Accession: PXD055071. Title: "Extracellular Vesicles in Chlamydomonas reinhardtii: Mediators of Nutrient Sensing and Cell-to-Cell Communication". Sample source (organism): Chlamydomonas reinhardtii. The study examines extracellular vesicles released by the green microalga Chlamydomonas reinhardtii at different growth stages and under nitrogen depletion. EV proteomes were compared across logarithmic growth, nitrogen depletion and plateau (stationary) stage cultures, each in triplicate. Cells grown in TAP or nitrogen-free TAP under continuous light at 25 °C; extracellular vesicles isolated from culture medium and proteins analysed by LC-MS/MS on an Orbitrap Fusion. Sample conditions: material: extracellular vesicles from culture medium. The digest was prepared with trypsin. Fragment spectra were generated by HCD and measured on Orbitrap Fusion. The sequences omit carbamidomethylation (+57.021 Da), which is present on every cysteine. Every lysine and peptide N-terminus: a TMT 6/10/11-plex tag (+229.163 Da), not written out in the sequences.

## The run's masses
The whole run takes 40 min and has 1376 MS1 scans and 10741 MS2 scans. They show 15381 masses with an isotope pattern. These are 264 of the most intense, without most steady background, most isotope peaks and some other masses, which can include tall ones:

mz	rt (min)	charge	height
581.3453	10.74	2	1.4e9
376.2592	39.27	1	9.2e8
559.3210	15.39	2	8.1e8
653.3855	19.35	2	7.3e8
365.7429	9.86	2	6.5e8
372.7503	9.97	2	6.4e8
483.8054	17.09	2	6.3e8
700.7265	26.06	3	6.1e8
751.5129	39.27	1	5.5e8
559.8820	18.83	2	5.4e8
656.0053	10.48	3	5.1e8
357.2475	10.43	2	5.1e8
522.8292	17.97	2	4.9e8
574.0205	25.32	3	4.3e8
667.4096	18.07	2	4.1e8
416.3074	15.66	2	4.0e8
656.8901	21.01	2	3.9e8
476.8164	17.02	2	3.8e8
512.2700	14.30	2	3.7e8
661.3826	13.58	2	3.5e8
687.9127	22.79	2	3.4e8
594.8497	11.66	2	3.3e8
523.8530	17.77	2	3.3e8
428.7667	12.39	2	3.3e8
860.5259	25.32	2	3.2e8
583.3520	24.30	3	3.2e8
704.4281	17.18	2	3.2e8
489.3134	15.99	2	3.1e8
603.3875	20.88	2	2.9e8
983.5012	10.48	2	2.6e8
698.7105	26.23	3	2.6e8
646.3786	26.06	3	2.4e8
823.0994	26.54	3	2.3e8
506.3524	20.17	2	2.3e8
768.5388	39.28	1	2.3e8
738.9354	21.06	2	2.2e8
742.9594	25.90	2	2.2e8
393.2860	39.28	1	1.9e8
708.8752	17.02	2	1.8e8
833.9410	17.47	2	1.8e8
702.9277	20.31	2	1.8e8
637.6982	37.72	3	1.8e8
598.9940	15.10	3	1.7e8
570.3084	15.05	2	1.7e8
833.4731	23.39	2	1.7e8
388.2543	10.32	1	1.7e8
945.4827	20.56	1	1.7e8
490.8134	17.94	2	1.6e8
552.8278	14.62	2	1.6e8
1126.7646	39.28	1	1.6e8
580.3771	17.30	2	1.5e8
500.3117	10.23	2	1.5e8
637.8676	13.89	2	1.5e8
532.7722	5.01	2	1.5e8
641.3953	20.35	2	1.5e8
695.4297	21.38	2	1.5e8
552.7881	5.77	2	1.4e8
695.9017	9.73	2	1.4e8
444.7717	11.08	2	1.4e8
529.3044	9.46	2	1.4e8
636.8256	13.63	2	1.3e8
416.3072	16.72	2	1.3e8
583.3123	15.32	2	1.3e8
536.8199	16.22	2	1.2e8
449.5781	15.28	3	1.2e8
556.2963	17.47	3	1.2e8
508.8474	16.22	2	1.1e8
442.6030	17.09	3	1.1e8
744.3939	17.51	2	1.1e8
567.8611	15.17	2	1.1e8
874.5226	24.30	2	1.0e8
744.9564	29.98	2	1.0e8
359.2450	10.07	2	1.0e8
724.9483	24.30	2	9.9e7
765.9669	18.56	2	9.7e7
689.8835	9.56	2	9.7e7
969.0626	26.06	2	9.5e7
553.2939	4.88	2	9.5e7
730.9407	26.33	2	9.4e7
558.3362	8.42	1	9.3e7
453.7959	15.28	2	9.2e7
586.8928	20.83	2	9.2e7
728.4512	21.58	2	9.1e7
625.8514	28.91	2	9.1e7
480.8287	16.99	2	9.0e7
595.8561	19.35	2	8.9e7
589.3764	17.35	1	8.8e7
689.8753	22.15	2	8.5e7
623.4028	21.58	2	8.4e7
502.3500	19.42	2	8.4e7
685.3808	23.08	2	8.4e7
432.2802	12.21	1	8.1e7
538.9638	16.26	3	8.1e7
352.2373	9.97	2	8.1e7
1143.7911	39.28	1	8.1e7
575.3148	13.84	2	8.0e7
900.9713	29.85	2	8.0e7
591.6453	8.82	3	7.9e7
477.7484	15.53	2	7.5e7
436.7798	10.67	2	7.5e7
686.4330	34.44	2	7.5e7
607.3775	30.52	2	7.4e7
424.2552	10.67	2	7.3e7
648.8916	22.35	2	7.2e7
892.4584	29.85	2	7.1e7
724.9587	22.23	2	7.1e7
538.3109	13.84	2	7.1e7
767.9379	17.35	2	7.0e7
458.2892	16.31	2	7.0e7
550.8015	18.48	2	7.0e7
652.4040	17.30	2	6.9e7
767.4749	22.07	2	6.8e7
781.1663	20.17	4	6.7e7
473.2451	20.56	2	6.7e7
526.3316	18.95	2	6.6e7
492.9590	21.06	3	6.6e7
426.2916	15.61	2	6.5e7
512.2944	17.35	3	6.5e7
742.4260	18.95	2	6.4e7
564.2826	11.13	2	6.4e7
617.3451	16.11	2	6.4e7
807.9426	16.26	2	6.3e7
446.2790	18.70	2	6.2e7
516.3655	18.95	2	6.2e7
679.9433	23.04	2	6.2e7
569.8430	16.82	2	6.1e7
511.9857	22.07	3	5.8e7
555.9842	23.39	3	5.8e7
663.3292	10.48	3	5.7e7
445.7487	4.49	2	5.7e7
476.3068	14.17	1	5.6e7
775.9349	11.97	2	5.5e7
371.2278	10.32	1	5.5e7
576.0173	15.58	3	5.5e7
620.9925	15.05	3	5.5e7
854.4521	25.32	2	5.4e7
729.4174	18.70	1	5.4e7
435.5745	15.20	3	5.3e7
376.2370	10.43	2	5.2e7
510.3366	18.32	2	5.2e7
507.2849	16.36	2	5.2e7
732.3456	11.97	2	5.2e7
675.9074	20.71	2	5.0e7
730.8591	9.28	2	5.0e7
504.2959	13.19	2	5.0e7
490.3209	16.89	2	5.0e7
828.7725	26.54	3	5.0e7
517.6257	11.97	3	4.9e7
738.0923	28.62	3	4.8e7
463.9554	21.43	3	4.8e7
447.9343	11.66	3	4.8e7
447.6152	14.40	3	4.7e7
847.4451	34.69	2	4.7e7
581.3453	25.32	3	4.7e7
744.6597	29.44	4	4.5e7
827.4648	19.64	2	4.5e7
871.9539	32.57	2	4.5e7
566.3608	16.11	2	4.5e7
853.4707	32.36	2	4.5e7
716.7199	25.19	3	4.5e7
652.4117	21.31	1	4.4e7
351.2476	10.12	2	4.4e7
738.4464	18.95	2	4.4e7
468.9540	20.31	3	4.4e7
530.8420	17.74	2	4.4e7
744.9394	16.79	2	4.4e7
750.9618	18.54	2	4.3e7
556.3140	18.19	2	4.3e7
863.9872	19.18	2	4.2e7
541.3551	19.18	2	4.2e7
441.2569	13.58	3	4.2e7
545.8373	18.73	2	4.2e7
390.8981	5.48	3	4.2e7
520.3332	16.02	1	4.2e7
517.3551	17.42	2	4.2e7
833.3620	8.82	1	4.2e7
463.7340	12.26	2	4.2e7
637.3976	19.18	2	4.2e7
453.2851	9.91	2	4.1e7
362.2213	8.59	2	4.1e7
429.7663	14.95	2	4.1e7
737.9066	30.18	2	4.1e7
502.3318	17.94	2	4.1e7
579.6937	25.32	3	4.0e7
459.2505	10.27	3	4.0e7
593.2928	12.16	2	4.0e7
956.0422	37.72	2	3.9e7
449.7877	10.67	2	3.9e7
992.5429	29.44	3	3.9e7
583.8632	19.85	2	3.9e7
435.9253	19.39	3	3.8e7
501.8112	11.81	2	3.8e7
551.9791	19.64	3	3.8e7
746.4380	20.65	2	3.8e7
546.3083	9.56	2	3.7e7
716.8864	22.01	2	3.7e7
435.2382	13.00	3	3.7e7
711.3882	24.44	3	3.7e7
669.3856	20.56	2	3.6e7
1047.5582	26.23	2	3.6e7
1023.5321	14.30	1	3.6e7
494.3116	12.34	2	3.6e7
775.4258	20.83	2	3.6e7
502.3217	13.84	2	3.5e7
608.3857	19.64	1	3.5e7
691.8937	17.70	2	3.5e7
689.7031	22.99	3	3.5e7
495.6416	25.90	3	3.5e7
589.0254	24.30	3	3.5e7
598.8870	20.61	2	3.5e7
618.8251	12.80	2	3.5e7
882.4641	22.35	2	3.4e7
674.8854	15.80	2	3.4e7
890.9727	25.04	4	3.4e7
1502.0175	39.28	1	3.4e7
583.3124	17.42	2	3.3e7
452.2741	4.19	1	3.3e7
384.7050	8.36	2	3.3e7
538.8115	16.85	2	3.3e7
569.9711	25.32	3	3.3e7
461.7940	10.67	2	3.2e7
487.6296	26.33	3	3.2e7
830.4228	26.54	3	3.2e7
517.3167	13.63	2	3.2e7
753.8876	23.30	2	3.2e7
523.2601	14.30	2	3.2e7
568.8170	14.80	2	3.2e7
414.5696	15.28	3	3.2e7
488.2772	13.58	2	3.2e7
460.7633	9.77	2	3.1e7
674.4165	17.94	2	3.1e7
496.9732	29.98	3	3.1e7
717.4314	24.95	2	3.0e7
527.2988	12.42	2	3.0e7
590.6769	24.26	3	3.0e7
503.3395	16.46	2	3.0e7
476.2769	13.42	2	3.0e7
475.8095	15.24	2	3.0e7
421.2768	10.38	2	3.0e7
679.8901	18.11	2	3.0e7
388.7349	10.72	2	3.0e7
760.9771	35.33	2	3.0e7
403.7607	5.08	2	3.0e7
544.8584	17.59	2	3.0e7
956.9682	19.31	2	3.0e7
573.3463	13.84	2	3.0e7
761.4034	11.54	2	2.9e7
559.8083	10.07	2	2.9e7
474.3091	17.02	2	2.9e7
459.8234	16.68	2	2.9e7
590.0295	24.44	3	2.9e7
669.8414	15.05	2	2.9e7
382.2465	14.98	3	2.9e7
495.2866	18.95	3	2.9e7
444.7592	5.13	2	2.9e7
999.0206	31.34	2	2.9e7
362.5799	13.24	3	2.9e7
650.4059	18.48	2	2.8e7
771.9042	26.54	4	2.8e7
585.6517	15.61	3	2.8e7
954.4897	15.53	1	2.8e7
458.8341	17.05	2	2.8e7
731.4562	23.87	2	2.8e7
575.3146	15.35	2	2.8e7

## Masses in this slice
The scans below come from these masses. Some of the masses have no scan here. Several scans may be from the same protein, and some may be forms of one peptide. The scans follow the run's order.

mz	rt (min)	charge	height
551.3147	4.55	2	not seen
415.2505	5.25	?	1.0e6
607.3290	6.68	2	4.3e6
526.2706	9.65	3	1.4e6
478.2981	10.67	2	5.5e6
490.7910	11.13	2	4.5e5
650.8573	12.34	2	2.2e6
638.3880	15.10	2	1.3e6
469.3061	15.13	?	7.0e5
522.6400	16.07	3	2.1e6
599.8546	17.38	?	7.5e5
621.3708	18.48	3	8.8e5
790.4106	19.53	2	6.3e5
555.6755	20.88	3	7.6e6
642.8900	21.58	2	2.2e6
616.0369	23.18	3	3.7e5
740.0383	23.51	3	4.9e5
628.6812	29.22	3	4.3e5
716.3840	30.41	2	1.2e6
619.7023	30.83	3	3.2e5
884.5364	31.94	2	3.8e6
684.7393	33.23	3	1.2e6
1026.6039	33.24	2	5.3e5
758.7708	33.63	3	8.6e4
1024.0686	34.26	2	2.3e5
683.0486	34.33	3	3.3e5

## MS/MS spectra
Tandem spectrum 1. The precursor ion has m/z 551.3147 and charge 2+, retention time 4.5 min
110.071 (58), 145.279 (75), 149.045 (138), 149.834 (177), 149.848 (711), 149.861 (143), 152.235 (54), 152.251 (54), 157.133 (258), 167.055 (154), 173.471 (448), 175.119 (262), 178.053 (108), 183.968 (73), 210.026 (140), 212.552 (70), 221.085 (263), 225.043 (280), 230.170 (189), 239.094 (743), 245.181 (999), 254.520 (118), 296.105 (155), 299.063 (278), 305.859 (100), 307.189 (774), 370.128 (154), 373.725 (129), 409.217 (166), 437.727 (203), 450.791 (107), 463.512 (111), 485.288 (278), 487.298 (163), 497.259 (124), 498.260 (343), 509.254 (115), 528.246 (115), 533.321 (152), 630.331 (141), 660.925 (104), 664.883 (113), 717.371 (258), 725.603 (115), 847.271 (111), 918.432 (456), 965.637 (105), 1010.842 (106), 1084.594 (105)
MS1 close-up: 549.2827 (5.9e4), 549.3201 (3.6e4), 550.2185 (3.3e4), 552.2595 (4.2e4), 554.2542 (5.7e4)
Peak assignments: none
Best hit: no peptide assigned

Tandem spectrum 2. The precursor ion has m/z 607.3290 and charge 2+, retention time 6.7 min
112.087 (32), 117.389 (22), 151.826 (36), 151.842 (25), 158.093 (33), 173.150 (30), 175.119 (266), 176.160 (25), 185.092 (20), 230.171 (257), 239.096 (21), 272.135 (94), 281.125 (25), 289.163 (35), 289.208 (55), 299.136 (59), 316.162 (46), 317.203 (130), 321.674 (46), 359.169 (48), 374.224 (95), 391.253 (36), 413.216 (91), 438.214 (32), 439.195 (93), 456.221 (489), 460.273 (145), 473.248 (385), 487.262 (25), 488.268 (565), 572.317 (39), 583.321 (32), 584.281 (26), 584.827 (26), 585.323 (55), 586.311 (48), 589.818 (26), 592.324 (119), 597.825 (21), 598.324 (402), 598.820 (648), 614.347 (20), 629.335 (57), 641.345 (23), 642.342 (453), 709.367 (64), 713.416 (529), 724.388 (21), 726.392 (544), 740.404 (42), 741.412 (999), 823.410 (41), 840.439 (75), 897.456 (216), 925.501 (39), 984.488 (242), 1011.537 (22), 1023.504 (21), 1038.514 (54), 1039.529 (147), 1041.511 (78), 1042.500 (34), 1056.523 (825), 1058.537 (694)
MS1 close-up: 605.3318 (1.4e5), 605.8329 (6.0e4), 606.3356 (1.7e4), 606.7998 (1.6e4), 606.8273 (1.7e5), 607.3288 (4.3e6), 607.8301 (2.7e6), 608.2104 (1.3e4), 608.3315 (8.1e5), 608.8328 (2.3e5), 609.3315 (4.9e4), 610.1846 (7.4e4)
Peak assignments: 112.087 -> immonium R-NH3; 158.093 -> y1-NH3; 175.119 -> y1; 185.092 -> internal PS; 230.171 -> intact tag; 272.135 -> y2-NH3; 281.125 -> internal PSN-H2O; 289.163 -> y2; 289.208 -> a1; 299.136 -> internal PSN; 317.203 -> b1; 359.169 -> y3-NH3; 374.224 -> b2; 456.221 -> y4-NH3; 460.273 -> a3; 473.248 -> y4; 488.268 -> b3; 572.317 -> y5; 585.323 -> b4; 598.324 -> prec-H2O++; 598.820 -> prec-NH3++; 614.347 -> a5; 629.335 -> y6; 642.342 -> b5; 709.367 -> y7-NH3; 713.416 -> a6; 724.388 -> b6-NH3; 726.392 -> y7; 741.412 -> b6; 823.410 -> y8-NH3; 840.439 -> y8; 897.456 -> y9; 925.501 -> b8
Best hit: SGNPGVPSNR (0.99)

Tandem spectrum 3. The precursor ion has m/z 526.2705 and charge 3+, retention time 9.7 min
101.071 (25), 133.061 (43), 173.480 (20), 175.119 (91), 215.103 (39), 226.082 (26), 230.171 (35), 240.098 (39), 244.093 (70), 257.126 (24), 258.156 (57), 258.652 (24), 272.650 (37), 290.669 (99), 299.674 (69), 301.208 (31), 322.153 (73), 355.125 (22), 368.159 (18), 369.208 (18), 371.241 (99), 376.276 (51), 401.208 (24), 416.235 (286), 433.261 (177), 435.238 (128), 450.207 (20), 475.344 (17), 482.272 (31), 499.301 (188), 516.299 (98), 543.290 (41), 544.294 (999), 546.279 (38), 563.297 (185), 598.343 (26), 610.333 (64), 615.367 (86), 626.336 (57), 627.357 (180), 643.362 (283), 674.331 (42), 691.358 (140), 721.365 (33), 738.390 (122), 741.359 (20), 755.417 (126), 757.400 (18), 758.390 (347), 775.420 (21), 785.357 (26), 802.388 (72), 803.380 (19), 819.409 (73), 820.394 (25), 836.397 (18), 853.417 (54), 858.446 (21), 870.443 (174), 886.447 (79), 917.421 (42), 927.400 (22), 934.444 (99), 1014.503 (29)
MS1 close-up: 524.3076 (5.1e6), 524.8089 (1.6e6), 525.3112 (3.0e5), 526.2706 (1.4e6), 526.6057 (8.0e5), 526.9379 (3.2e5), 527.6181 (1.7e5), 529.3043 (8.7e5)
Peak assignments: 101.071 -> immonium Q; 175.119 -> y1; 215.103 -> internal VD; 230.171 -> intact tag; 244.093 -> internal DQ; 257.126 -> internal QQ; 258.156 -> y2-CH4SO; 301.208 -> b1; 322.153 -> y2; 371.241 -> y3-CH4SO; 416.235 -> b2; 435.238 -> y3; 499.301 -> y4-CH4SO; 516.299 -> a3; 544.294 -> b3; 563.297 -> y4; 615.367 -> a4; 626.336 -> b4-NH3; 627.357 -> y5-CH4SO; 643.362 -> b4; 674.331 -> y5-NH3; 691.358 -> y5; 741.359 -> b5-NH3; 755.417 -> y6-CH4SO; 758.390 -> b5; 802.388 -> y6-NH3; 819.409 -> y6; 870.443 -> y7-CH4SO; 886.447 -> b6; 917.421 -> y7-NH3; 934.444 -> y7; 1014.503 -> b7
Best hit: ADQVDQQQLM(+15.99)R (0.99)

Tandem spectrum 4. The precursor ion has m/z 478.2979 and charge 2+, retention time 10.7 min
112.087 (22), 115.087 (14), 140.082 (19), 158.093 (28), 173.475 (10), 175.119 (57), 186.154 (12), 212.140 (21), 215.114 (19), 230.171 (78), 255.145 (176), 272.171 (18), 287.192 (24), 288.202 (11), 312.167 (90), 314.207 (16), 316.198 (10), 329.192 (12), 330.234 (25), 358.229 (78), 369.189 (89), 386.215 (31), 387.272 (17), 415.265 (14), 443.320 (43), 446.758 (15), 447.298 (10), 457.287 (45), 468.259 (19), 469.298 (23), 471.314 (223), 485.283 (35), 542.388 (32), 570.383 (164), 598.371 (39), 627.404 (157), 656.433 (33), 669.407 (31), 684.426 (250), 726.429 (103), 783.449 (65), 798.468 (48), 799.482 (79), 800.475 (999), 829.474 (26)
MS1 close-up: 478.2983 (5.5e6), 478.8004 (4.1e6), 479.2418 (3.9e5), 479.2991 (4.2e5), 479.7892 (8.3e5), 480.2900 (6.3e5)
Peak assignments: 112.087 -> immonium R-NH3; 158.093 -> y1-NH3; 175.119 -> y1; 230.171 -> intact tag; 255.145 -> y2-NH3; 272.171 -> y2; 287.192 -> b1; 312.167 -> y3-NH3; 329.192 -> y3; 330.234 -> a2; 358.229 -> b2; 369.189 -> y4-NH3; 386.215 -> y4; 443.320 -> a3; 468.259 -> y5-NH3; 469.298 -> prec-H2O++; 471.314 -> b3; 485.283 -> y5; 542.388 -> a4; 570.383 -> b4; 598.371 -> y6; 627.404 -> b5; 656.433 -> a6; 669.407 -> y7; 684.426 -> b6
Best hit: GALVGGPR (0.99)

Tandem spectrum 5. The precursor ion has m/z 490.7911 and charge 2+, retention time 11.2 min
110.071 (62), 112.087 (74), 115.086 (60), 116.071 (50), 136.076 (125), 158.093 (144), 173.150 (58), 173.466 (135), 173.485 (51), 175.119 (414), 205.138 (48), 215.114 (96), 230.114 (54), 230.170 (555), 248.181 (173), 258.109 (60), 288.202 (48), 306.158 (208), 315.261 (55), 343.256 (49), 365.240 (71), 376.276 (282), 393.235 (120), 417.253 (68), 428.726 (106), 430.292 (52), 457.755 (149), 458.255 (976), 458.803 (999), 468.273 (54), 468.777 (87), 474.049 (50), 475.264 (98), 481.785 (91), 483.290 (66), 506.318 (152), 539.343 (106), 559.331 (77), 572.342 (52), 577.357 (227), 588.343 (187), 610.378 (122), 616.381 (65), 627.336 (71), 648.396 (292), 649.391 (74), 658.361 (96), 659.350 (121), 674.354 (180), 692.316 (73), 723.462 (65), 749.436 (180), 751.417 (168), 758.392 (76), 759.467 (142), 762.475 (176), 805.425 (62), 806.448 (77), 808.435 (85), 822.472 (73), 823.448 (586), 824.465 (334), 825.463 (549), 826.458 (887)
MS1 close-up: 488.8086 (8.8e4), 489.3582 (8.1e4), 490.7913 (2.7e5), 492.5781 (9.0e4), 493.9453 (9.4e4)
Peak assignments: 112.087 -> immonium R-NH3; 136.076 -> immonium Y; 158.093 -> y1-NH3; 175.119 -> y1; 215.114 -> y2-NH3; 230.114 -> internal ATG; 230.170 -> intact tag; 365.240 -> a1; 393.235 -> b1; 475.264 -> y5; 481.785 -> prec-H2O++; 506.318 -> b2; 577.357 -> b3; 588.343 -> y6; 648.396 -> b4; 749.436 -> b5
Best hit: YLAATGR (0.65); or YLAAASR (0.35)

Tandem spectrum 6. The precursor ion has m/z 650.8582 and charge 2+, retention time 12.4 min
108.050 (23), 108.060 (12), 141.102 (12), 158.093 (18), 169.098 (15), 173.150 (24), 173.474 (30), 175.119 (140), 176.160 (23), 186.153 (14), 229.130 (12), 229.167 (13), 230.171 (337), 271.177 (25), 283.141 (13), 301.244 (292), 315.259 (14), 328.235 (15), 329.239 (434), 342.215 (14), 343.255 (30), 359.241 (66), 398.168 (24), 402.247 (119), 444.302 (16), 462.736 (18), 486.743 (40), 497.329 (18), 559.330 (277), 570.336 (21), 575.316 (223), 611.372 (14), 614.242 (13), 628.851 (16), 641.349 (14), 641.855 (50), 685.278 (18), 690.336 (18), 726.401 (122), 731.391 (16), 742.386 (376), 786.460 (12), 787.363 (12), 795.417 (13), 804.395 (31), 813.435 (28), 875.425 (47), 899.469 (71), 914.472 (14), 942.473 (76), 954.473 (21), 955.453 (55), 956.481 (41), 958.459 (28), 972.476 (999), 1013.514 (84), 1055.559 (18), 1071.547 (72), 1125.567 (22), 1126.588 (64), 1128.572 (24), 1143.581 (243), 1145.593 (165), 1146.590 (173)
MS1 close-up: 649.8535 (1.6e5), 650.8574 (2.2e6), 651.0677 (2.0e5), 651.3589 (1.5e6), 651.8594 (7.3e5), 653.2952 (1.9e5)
Peak assignments: 141.102 -> internal PA-CO; 158.093 -> y1-NH3; 169.098 -> internal PA; 175.119 -> y1; 230.171 -> intact tag; 271.177 -> y2-NH3; 283.141 -> internal PAN; 301.244 -> a1; 329.239 -> b1; 342.215 -> y3-NH3; 359.241 -> y3; 398.168 -> internal PAND; 486.743 -> y9++; 497.329 -> b3; 575.316 -> y5; 611.372 -> b4; 614.242 -> internal PANDSE; 641.855 -> prec-H2O++; 690.336 -> y6; 726.401 -> b5; 787.363 -> y7-NH3; 795.417 -> b6-H2O; 804.395 -> y7; 813.435 -> b6; 875.425 -> y8; 942.473 -> b7; 954.473 -> y9-H2O; 955.453 -> y9-NH3; 972.476 -> y9; 1013.514 -> b8; 1126.588 -> b9
Best hit: VPANDSEALR (0.99)

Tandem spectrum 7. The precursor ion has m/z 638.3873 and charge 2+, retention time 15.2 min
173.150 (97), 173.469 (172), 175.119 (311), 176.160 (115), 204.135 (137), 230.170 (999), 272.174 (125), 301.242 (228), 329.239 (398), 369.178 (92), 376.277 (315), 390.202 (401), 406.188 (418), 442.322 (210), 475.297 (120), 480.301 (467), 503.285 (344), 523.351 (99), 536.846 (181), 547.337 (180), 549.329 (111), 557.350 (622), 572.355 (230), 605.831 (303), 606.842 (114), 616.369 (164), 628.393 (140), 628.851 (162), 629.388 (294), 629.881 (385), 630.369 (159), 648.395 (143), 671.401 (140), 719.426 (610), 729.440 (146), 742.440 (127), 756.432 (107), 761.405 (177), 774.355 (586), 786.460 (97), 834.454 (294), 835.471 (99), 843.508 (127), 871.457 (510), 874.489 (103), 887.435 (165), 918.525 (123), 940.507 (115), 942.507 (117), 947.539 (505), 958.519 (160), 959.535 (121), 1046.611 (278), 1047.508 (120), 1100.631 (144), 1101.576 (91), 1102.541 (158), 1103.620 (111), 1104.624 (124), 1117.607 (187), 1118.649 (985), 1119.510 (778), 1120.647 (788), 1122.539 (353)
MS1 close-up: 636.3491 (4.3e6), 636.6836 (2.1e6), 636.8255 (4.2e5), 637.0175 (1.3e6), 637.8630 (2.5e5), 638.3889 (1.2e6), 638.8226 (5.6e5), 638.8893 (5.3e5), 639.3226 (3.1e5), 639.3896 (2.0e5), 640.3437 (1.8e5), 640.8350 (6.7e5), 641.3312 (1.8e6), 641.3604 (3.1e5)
Peak assignments: 230.170 -> intact tag; 301.242 -> a1; 329.239 -> b1; 376.277 -> y1; 442.322 -> b2; 547.337 -> y3; 557.350 -> b3; 628.393 -> b4; 629.388 -> prec-H2O++; 629.881 -> prec-NH3++; 648.395 -> y4; 719.426 -> y5; 729.440 -> b5; 786.460 -> b6; 834.454 -> y6; 947.539 -> y7
Best hit: VLDATGNK (0.99)

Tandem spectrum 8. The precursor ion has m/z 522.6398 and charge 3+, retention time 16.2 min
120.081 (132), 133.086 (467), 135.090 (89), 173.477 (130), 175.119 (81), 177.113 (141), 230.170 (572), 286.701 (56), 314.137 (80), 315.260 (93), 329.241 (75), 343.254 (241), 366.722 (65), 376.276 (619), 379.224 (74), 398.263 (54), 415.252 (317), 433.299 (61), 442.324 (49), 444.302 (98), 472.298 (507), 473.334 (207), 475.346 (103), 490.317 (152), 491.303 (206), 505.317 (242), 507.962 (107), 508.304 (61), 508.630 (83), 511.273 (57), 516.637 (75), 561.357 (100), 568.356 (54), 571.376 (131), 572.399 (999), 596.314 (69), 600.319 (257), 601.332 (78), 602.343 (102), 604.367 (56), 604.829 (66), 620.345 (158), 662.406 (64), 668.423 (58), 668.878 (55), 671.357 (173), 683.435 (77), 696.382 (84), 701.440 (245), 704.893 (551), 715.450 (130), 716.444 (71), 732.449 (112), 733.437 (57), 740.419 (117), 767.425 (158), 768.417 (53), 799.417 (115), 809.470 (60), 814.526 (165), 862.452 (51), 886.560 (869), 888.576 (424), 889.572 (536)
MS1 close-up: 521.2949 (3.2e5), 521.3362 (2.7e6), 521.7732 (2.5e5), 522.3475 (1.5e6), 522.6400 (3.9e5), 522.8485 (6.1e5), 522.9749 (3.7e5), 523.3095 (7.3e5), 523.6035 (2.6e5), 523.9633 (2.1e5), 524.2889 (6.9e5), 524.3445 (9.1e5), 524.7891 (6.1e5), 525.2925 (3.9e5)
Peak assignments: 120.081 -> immonium F; 230.170 -> intact tag; 315.260 -> a1; 343.254 -> b1; 376.276 -> y1; 379.224 -> b4++; 490.317 -> y2; 516.637 -> prec-H2O+++; 561.357 -> y3; 662.406 -> y4; 740.419 -> b4-NH3; 809.470 -> y5
Best hit: LREEFTANK (0.85)

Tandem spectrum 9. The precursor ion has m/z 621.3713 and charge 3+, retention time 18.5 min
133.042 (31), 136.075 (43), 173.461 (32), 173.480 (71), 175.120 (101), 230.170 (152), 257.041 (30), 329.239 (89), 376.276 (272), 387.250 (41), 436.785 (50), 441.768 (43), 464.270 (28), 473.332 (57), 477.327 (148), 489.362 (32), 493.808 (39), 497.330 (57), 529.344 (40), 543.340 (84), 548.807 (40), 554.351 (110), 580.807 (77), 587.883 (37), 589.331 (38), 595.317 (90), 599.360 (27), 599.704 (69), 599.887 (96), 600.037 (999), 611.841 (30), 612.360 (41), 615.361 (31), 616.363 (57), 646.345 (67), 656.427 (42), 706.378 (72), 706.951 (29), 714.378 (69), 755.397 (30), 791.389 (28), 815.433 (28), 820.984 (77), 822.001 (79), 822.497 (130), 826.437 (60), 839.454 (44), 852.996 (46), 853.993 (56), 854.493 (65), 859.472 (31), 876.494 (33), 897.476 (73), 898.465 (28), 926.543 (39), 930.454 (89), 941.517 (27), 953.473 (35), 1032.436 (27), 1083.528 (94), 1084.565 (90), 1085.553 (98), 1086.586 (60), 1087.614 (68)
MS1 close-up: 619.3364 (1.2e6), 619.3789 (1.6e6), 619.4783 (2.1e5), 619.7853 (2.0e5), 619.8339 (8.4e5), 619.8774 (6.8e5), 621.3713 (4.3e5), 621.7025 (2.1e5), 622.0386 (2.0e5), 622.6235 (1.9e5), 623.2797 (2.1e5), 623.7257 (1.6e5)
Peak assignments: 175.120 -> y1; 230.170 -> intact tag; 387.250 -> b3++; 436.785 -> b4++; 493.808 -> b6++; 543.340 -> b7++; 599.887 -> b8++; 600.037 -> prec-CH4SO+++; 615.361 -> prec-H2O+++; 646.345 -> y5-H2O; 656.427 -> b9++; 706.951 -> b10++; 859.472 -> y7-NH3; 876.494 -> y7; 926.543 -> y9-CH4SO
Best hit: DKAVGGVLITM(+15.99)QR (0.90)

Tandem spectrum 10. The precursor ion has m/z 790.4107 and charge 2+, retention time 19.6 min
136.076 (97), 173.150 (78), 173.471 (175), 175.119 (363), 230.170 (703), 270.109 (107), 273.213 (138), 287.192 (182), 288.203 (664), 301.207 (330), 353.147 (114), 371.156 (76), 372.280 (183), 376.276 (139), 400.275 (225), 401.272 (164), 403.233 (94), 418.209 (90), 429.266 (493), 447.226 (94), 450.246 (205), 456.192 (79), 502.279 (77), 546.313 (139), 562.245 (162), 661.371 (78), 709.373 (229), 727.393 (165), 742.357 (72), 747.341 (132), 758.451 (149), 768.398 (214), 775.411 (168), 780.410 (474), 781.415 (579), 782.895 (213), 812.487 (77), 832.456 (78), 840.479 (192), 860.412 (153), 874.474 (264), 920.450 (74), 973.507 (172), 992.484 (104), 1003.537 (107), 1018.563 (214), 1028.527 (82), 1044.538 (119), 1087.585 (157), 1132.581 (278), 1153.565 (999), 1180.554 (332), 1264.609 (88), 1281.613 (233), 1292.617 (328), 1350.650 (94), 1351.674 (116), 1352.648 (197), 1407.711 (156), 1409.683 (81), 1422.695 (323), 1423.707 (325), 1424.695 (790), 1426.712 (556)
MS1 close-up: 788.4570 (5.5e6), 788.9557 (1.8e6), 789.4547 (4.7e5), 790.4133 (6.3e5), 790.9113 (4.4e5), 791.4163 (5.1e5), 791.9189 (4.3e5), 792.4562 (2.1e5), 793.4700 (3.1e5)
Peak assignments: 136.076 -> immonium Y; 175.119 -> y1; 230.170 -> intact tag; 287.192 -> b1; 288.203 -> y2; 372.280 -> a2; 400.275 -> b2; 403.233 -> y3; 781.415 -> prec-H2O++; 920.450 -> y8; 1044.538 -> b8-H2O; 1180.554 -> y10; 1292.617 -> b10
Best hit: GLPYTATEDDIR (0.98)

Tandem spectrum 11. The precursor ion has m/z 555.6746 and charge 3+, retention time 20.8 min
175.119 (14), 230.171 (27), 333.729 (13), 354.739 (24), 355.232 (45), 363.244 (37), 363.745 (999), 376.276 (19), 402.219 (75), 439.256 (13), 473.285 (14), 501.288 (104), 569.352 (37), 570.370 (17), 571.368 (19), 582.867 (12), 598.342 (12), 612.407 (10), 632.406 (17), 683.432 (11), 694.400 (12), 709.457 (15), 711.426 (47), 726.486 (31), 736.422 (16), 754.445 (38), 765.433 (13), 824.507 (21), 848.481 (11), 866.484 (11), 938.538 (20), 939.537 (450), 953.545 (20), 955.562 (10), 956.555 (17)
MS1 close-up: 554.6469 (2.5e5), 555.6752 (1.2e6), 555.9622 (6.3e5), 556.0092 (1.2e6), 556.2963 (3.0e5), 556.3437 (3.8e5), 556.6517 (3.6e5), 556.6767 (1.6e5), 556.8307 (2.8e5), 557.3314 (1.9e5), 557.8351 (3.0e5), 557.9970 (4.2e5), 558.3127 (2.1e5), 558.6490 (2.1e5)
Peak assignments: 175.119 -> y1; 230.171 -> intact tag; 355.232 -> y4-NH3++; 363.745 -> y4++; 402.219 -> b2; 439.256 -> internal PLID; 501.288 -> b3; 582.867 -> y8++; 598.342 -> b4; 612.407 -> y3-NH3; 632.406 -> y9++; 683.432 -> a5; 709.457 -> y4-NH3; 711.426 -> b5; 726.486 -> y4; 824.507 -> b6; 939.537 -> b7
Best hit: GDVPLIDPPKR (0.99)

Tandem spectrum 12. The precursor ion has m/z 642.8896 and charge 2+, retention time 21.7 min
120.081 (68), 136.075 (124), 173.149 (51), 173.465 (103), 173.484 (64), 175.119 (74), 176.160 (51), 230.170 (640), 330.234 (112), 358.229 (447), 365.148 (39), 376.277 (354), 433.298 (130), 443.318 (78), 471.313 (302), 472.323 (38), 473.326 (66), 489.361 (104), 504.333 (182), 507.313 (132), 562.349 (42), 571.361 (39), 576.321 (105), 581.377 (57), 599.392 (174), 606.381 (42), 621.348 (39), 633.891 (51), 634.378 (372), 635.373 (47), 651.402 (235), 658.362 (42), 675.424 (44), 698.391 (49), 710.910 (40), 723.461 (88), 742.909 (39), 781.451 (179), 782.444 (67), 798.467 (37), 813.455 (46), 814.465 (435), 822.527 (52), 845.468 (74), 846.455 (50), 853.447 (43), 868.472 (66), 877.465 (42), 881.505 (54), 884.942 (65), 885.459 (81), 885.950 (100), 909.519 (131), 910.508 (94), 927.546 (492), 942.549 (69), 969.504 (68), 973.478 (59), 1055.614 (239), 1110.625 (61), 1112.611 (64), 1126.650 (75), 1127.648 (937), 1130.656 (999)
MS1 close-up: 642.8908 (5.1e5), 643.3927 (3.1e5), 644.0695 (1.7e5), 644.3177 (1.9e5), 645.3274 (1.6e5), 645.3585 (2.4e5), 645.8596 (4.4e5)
Peak assignments: 120.081 -> immonium F; 136.075 -> immonium Y; 230.170 -> intact tag; 330.234 -> a1; 358.229 -> b1; 376.277 -> y1; 433.298 -> y2; 443.318 -> a2; 471.313 -> b2; 606.381 -> a3; 633.891 -> prec-H2O++; 634.378 -> b3; 651.402 -> y4; 814.465 -> y5; 927.546 -> y6
Best hit: QLYAFGK (0.50); or QLYFAGK (0.40)

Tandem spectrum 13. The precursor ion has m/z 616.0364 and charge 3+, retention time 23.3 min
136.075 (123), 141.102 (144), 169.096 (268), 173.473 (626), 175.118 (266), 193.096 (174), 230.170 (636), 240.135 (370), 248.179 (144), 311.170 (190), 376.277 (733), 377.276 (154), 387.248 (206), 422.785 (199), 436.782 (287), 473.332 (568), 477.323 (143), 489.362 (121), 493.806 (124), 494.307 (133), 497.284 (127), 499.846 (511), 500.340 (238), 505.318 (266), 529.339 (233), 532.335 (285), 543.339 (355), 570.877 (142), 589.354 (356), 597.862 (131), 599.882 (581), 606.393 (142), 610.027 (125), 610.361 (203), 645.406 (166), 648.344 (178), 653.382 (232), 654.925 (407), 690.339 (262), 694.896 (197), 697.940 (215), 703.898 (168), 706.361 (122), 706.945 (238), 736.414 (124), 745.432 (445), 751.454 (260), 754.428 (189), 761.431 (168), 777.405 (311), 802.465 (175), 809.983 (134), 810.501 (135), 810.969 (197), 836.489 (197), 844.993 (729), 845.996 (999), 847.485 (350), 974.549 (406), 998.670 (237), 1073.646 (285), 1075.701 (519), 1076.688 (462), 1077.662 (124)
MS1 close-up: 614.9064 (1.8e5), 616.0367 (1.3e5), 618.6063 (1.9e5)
Against scan 9, this peptide measures about 16.00 Da lighter. Shared peaks include that scan's b3++, b4++, b6++, b7++, b8++, b10++ and y1.
Peak assignments: 175.118 -> y1; 230.170 -> intact tag; 387.248 -> b3++; 436.782 -> b4++; 493.806 -> b6++; 494.307 -> b6++ M+1; 543.339 -> b7++; 599.882 -> b8++; 610.027 -> prec-H2O+++; 610.361 -> prec-NH3+++; 648.344 -> y5; 697.940 -> b10-H2O++; 706.945 -> b10++; 751.454 -> y12++; 761.431 -> y6; 836.489 -> b12++; 974.549 -> y9
Best hit: DKAVGGVLITMQR (0.99)

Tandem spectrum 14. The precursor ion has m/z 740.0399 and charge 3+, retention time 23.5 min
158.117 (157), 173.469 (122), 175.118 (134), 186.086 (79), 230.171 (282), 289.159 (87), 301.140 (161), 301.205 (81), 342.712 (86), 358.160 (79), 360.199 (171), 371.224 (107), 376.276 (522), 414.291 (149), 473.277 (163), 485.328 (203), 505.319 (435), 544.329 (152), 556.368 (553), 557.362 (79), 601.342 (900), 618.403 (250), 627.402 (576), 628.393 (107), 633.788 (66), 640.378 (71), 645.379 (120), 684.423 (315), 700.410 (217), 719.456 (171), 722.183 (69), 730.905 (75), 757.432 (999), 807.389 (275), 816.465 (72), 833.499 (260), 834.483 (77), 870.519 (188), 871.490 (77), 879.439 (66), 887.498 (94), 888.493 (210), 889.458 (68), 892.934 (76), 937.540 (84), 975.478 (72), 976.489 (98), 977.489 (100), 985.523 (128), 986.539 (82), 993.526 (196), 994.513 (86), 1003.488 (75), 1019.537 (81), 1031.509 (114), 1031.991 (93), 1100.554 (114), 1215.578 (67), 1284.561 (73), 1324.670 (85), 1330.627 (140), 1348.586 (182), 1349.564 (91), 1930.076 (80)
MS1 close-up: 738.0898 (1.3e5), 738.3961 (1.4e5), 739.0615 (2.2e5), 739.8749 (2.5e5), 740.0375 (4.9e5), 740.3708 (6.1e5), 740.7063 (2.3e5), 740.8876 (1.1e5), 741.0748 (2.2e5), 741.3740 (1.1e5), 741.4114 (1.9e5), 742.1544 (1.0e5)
Peak assignments: 175.118 -> y1; 186.086 -> internal AN; 230.171 -> intact tag; 289.159 -> y2; 301.205 -> b1; 360.199 -> y3; 414.291 -> b2; 473.277 -> y4; 485.328 -> b3; 544.329 -> y5; 556.368 -> b4; 601.342 -> y6; 627.402 -> b5; 684.423 -> b6; 700.410 -> y7; 757.432 -> y8; 870.519 -> y9; 888.493 -> b8; 985.523 -> y10; 1003.488 -> b9; 1100.554 -> y11; 1215.578 -> y12; 1330.627 -> y13; 1348.586 -> b12
Best hit: AIAAAGGM(+15.99)DDDDLGVGALANR (0.99)

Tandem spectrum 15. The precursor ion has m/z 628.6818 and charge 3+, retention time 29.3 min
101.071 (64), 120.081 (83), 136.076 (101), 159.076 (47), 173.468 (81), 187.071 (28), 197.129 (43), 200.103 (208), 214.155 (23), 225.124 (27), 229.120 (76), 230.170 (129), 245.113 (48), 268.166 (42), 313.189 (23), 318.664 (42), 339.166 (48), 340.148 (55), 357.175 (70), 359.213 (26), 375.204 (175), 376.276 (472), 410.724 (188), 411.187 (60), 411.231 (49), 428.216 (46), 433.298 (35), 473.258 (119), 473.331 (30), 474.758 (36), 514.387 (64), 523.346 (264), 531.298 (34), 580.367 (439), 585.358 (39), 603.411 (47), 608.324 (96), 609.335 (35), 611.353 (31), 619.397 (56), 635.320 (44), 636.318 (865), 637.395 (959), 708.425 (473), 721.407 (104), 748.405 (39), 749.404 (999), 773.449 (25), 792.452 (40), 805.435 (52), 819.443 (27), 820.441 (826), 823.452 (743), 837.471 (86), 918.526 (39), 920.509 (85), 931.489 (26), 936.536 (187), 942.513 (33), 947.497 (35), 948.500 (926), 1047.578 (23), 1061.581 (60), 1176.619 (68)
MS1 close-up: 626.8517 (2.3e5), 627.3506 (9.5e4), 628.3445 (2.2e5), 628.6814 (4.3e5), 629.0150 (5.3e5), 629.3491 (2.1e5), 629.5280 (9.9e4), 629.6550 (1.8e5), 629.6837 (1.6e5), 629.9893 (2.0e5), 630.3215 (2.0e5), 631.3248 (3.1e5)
Peak assignments: 101.071 -> immonium Q; 120.081 -> immonium F; 136.076 -> immonium Y; 159.076 -> internal DA-CO; 187.071 -> internal DA; 200.103 -> internal AQ; 229.120 -> internal ID; 230.170 -> intact tag; 313.189 -> internal LAQ; 357.175 -> internal QID; 359.213 -> b1; 376.276 -> y1; 428.216 -> internal AQID; 473.258 -> b2; 523.346 -> y2; 580.367 -> y3; 608.324 -> a3; 636.318 -> b3; 708.425 -> y5; 721.407 -> a4; 749.404 -> b4; 805.435 -> y6-H2O; 820.441 -> b5; 823.452 -> y6; 918.526 -> y7-H2O; 920.509 -> a6; 936.536 -> y7; 942.513 -> prec++; 948.500 -> b6; 1047.578 -> y8-NH3; 1061.581 -> b7; 1176.619 -> b8
Best hit: ENYLAQIDAGGFK (0.99)

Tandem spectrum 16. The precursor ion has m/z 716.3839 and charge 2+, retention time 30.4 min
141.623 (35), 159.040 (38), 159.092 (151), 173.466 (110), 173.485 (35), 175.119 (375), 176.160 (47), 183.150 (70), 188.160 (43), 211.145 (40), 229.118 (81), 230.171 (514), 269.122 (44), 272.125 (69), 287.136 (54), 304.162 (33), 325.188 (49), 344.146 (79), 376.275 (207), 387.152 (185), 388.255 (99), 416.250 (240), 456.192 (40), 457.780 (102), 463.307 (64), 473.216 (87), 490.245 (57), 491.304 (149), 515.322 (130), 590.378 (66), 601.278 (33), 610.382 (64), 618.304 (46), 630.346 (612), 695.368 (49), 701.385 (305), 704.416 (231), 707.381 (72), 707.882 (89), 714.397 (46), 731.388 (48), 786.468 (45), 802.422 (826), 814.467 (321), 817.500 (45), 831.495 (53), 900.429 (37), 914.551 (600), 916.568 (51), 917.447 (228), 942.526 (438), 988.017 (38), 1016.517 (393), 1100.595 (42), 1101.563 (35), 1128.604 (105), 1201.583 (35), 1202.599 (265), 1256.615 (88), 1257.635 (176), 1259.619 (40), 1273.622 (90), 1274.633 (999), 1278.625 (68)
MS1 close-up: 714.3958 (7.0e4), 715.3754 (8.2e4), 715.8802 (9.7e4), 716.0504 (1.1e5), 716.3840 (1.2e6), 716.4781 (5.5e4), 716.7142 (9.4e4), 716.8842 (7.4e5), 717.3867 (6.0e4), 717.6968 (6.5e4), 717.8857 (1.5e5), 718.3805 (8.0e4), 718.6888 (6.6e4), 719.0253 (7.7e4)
Peak assignments: 159.092 -> immonium W; 175.119 -> y1; 230.171 -> intact tag; 287.136 -> y2-NH3; 304.162 -> y2; 388.255 -> a1; 416.250 -> b1; 473.216 -> y3-NH3; 490.245 -> y3; 515.322 -> b2; 601.278 -> y4-NH3; 618.304 -> y4; 630.346 -> b3; 701.385 -> b4; 707.381 -> prec-H2O++; 707.882 -> prec-H2O++ M+1; 731.388 -> y5; 786.468 -> a5; 802.422 -> y6; 814.467 -> b5; 900.429 -> y7-NH3; 917.447 -> y7; 942.526 -> b6; 1016.517 -> y8; 1128.604 -> b7
Best hit: WVDALQWER (0.99)

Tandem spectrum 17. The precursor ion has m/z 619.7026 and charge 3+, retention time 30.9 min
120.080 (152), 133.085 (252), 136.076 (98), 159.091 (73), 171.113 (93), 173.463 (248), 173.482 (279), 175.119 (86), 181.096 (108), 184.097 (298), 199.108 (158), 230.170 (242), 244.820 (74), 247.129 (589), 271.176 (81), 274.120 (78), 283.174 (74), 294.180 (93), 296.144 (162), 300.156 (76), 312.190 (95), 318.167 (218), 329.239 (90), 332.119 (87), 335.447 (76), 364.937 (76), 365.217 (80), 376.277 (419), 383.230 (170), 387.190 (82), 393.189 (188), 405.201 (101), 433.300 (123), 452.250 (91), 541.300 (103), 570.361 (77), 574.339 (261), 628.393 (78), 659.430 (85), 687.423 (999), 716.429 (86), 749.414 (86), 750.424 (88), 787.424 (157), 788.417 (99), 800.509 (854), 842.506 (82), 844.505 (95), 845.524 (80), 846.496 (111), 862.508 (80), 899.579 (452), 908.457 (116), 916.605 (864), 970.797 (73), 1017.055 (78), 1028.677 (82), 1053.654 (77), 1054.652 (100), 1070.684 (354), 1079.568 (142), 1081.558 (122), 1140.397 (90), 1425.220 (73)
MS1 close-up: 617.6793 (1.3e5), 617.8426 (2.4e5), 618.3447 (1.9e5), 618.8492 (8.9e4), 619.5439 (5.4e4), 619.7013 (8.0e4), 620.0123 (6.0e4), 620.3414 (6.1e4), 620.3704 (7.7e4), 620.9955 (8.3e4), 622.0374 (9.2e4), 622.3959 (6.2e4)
Peak assignments: none
Best hit: unidentified

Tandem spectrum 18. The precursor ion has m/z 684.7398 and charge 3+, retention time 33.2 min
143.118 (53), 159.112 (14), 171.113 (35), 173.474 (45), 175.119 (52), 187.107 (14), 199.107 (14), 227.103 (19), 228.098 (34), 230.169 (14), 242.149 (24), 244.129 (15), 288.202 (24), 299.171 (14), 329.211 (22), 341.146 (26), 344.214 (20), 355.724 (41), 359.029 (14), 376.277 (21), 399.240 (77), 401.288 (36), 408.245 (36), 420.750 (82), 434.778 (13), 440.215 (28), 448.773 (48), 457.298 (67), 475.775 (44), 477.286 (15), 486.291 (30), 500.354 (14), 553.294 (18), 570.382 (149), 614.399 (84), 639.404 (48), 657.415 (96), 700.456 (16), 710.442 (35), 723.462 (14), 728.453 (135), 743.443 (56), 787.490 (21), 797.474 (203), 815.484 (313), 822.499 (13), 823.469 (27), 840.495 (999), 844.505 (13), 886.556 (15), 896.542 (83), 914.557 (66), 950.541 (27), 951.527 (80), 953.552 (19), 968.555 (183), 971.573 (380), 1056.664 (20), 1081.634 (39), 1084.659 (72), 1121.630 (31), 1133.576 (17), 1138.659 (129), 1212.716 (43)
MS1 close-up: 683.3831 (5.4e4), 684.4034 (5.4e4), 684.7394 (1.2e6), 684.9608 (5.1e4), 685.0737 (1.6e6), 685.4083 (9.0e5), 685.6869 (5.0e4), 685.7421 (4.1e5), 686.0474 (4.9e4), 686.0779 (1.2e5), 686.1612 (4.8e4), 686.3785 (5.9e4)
Peak assignments: 143.118 -> internal GL-CO; 159.112 -> internal SV-CO; 171.113 -> internal GL; 175.119 -> y1; 187.107 -> internal SV; 199.107 -> internal PE-CO; 227.103 -> internal PE; 230.169 -> intact tag; 242.149 -> internal LQ; 244.129 -> internal SVG; 288.202 -> y2; 299.171 -> internal GLQ; 341.146 -> internal PEN; 344.214 -> b1; 401.288 -> y3; 420.750 -> y7++; 440.215 -> internal PENV; 457.298 -> b2; 475.775 -> y8-H2O++; 500.354 -> y4; 570.382 -> b3; 614.399 -> y5; 639.404 -> b4-H2O; 657.415 -> b4; 700.456 -> a5; 710.442 -> b5-H2O; 728.453 -> b5; 743.443 -> y6; 787.490 -> a6; 797.474 -> b6-H2O; 815.484 -> b6; 823.469 -> y7-NH3; 840.495 -> y7; 886.556 -> a7; 896.542 -> b7-H2O; 914.557 -> b7; 950.541 -> y8-H2O; 951.527 -> y8-NH3; 968.555 -> y8; 971.573 -> b8; 1056.664 -> a9; 1081.634 -> y9; 1084.659 -> b9; 1121.630 -> y10-NH3; 1138.659 -> y10; 1212.716 -> b10
Best hit: NLLSASVGLQPENVLIR (0.99)

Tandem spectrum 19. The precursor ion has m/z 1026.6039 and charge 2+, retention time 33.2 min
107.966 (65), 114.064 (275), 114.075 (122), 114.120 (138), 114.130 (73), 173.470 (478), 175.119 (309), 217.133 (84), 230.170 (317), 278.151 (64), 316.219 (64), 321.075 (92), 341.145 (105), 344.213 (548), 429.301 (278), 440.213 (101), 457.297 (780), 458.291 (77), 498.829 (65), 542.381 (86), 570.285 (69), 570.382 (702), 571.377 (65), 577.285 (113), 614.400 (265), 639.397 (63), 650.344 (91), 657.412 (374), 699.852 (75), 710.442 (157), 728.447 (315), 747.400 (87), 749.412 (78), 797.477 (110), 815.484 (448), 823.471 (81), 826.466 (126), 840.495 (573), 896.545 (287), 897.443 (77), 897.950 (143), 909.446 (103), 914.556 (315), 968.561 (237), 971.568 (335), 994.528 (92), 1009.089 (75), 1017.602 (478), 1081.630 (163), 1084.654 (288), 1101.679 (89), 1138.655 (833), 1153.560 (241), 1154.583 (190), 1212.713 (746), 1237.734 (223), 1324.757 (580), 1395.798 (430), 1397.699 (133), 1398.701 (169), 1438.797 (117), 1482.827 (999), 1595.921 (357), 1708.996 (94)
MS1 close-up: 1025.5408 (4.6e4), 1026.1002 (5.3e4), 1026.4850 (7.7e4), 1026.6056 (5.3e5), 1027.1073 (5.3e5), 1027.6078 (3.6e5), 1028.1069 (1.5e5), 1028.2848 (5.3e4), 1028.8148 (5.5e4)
The same neutral mass as scan 18, in a different charge state and at about the same time. The peaks in common include that scan's b9, b10, y1, y5, y7, y8, y9 and y10.
Peak assignments: 175.119 -> y1; 230.170 -> intact tag; 316.219 -> a1; 341.145 -> internal PEN; 344.213 -> b1; 429.301 -> a2; 440.213 -> internal PENV; 457.297 -> b2; 542.381 -> a3; 570.382 -> b3; 614.400 -> y5; 639.397 -> b4-H2O; 657.412 -> b4; 710.442 -> b5-H2O; 728.447 -> b5; 797.477 -> b6-H2O; 815.484 -> b6; 823.471 -> y7-NH3; 840.495 -> y7; 896.545 -> b7-H2O; 914.556 -> b7; 968.561 -> y8; 971.568 -> b8; 1017.602 -> prec-H2O++; 1081.630 -> y9; 1084.654 -> b9; 1138.655 -> y10; 1212.713 -> b10; 1237.734 -> y11; 1324.757 -> y12; 1395.798 -> y13; 1438.797 -> b12; 1482.827 -> y14; 1595.921 -> y15; 1708.996 -> y16
Best hit: NLLSASVGLQPENVLIR (0.99)

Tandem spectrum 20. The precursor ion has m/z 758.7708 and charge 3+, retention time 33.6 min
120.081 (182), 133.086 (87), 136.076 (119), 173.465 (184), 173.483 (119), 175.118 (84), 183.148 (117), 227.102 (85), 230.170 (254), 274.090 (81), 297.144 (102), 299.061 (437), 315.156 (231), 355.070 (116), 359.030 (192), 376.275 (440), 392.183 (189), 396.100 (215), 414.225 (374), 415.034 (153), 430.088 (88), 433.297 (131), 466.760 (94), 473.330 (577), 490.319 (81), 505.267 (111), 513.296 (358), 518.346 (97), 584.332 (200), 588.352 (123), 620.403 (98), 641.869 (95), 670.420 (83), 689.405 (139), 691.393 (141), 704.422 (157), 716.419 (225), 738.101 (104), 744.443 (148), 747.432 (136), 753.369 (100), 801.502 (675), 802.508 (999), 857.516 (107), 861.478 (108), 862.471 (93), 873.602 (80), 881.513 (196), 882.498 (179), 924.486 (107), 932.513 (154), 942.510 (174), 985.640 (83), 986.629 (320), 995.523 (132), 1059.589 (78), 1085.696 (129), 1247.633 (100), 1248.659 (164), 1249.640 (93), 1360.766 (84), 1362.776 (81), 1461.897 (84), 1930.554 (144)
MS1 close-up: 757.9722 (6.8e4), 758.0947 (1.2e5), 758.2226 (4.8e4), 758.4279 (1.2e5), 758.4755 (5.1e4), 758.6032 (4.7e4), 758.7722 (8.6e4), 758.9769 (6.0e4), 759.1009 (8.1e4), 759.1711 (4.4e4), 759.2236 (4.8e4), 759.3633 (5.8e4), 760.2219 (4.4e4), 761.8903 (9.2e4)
Peak assignments: none
Best hit: unidentified

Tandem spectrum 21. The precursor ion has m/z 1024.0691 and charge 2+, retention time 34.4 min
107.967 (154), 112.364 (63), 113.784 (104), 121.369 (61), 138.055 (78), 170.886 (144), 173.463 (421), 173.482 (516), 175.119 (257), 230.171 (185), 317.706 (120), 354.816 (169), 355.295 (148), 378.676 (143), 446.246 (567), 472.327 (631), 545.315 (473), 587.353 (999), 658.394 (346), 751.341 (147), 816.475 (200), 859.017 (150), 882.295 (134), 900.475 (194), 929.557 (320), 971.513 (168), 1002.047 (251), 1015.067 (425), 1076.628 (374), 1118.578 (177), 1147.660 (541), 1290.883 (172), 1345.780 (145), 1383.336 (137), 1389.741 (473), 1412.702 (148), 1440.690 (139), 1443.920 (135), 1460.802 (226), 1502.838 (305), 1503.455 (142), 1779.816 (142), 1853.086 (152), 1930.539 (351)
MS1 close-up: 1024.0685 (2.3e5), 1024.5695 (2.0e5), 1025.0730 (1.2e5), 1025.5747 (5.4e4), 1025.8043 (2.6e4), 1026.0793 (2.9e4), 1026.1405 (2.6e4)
Peak assignments: 175.119 -> y1; 230.171 -> intact tag; 446.246 -> b2; 472.327 -> y4; 545.315 -> b3; 587.353 -> y5; 658.394 -> b4; 816.475 -> b6; 900.475 -> y8; 929.557 -> b7; 971.513 -> y9; 1015.067 -> prec-H2O++; 1076.628 -> b8; 1118.578 -> y10; 1147.660 -> b9; 1345.780 -> b11; 1389.741 -> y13; 1460.802 -> b12; 1502.838 -> y14
Best hit: TDVIGTLFAPTN(+0.98)DAIIR (0.99)

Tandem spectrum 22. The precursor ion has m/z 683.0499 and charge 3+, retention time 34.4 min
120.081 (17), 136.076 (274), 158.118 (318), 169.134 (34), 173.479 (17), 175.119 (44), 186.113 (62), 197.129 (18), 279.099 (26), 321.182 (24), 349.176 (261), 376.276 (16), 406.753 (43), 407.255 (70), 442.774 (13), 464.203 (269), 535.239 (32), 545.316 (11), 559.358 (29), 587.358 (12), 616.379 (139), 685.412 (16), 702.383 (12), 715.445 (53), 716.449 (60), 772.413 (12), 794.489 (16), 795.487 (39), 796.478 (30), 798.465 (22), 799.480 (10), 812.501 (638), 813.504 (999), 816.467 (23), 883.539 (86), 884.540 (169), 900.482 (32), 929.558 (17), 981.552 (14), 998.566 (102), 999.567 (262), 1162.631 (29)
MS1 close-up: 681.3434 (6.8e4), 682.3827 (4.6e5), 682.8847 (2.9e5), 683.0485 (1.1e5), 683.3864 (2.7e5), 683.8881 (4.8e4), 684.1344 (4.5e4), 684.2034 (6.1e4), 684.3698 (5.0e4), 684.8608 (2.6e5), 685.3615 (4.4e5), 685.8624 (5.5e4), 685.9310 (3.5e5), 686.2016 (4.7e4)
The same neutral mass as scan 21, in a different charge state and at about the same time. Recurring here: scan 21's b3, b6, b7, y1, y5 and y8.
Peak assignments: 120.081 -> immonium F; 175.119 -> y1; 545.316 -> b3; 587.358 -> y5; 702.383 -> y6; 798.465 -> b6-H2O; 816.467 -> b6; 900.482 -> y8; 929.558 -> b7
Best hit: TDVIGTLFAPTN(+0.98)DAIIR (0.80)

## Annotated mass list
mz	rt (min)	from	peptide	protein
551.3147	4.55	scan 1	unknown	-
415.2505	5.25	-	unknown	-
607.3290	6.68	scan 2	SGNPGVPSNR	Leucine-rich repeat-containing N-terminal plant-type domain-containing protein (A0A2K3D0L8)
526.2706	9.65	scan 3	ADQVDQQQLM(+15.99)R	Uncharacterized protein (A0A2K3DMQ6)
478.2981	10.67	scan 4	GALVGGPR	Endoglucanase (A0A2K3DNC9)
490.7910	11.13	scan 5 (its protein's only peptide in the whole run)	YLAATGR (uncertain)	Gelsolin-like domain-containing protein (A0A2K3D5U6), if the peptide is right (rests on one peptide)
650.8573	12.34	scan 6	VPANDSEALR	Guanosine nucleotide diphosphate dissociation inhibitor (A8J146)
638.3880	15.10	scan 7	VLDATGNK	Leucine-rich repeat-containing N-terminal plant-type domain-containing protein (A0A2K3D0L8)
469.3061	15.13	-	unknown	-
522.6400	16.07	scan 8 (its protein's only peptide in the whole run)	LREEFTANK	Terpene cyclase/mutase family member (A0A2K3E5J2) (rests on one peptide)
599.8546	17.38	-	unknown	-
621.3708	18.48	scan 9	DKAVGGVLITM(+15.99)QR	Flagellar associated protein (A0A2K3E094)
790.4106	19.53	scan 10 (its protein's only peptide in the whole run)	GLPYTATEDDIR	RRM domain-containing protein (A0A2K3DU90) (rests on one peptide)
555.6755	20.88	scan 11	GDVPLIDPPKR	Carboxypeptidase (A8J1Y2)
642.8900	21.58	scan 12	QLYAFGK (only a guess)	Endoglucanase (A0A2K3DNC9), if the peptide is right
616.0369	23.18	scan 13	DKAVGGVLITMQR	Flagellar associated protein (A0A2K3E094)
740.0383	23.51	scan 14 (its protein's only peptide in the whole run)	AIAAAGGM(+15.99)DDDDLGVGALANR	Protein kinase domain-containing protein (A0A2K3CNV4) (rests on one peptide)
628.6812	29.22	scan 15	ENYLAQIDAGGFK	Uncharacterized protein (A0A2K3DMQ6)
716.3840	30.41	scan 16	WVDALQWER	Carboxypeptidase (A8J1Y2)
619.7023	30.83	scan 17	unknown	-
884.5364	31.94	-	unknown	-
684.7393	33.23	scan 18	NLLSASVGLQPENVLIR	Flagellar associated protein (A0A2K3E094)
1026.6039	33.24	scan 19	NLLSASVGLQPENVLIR	Flagellar associated protein (A0A2K3E094)
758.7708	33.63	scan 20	unknown	-
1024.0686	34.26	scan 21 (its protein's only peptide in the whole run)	TDVIGTLFAPTN(+0.98)DAIIR	FAS1 domain-containing protein (A0A2K3DP33) (rests on one peptide)
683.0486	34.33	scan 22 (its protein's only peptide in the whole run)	TDVIGTLFAPTN(+0.98)DAIIR (uncertain)	FAS1 domain-containing protein (A0A2K3DP33), if the peptide is right (rests on one peptide)

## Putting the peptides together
- Scans 2 and 7: 2 peptides of Leucine-rich repeat-containing N-terminal plant-type domain-containing protein (CHLRE_13g584450v5, A0A2K3D0L8). These scans cover residues 2866-2873 and 8118-8127 of its 9388 residues.
- Scans 3 and 15: 2 peptides of Uncharacterized protein (CHLRE_06g260950v5, A0A2K3DMQ6). These scans cover residues 81-93 and 405-415 of its 590 residues.
- Scans 9, 13, 18 and 19: 2 peptides of Flagellar associated protein (CHLRE_02g077750v5, A0A2K3E094). These scans cover residues 368-384 and 722-734 of its 773 residues.
- Scans 11 and 16: 2 peptides of Carboxypeptidase (CHLRE_06g279400v5, A8J1Y2). These scans cover residues 43-53 and 387-395 of its 571 residues.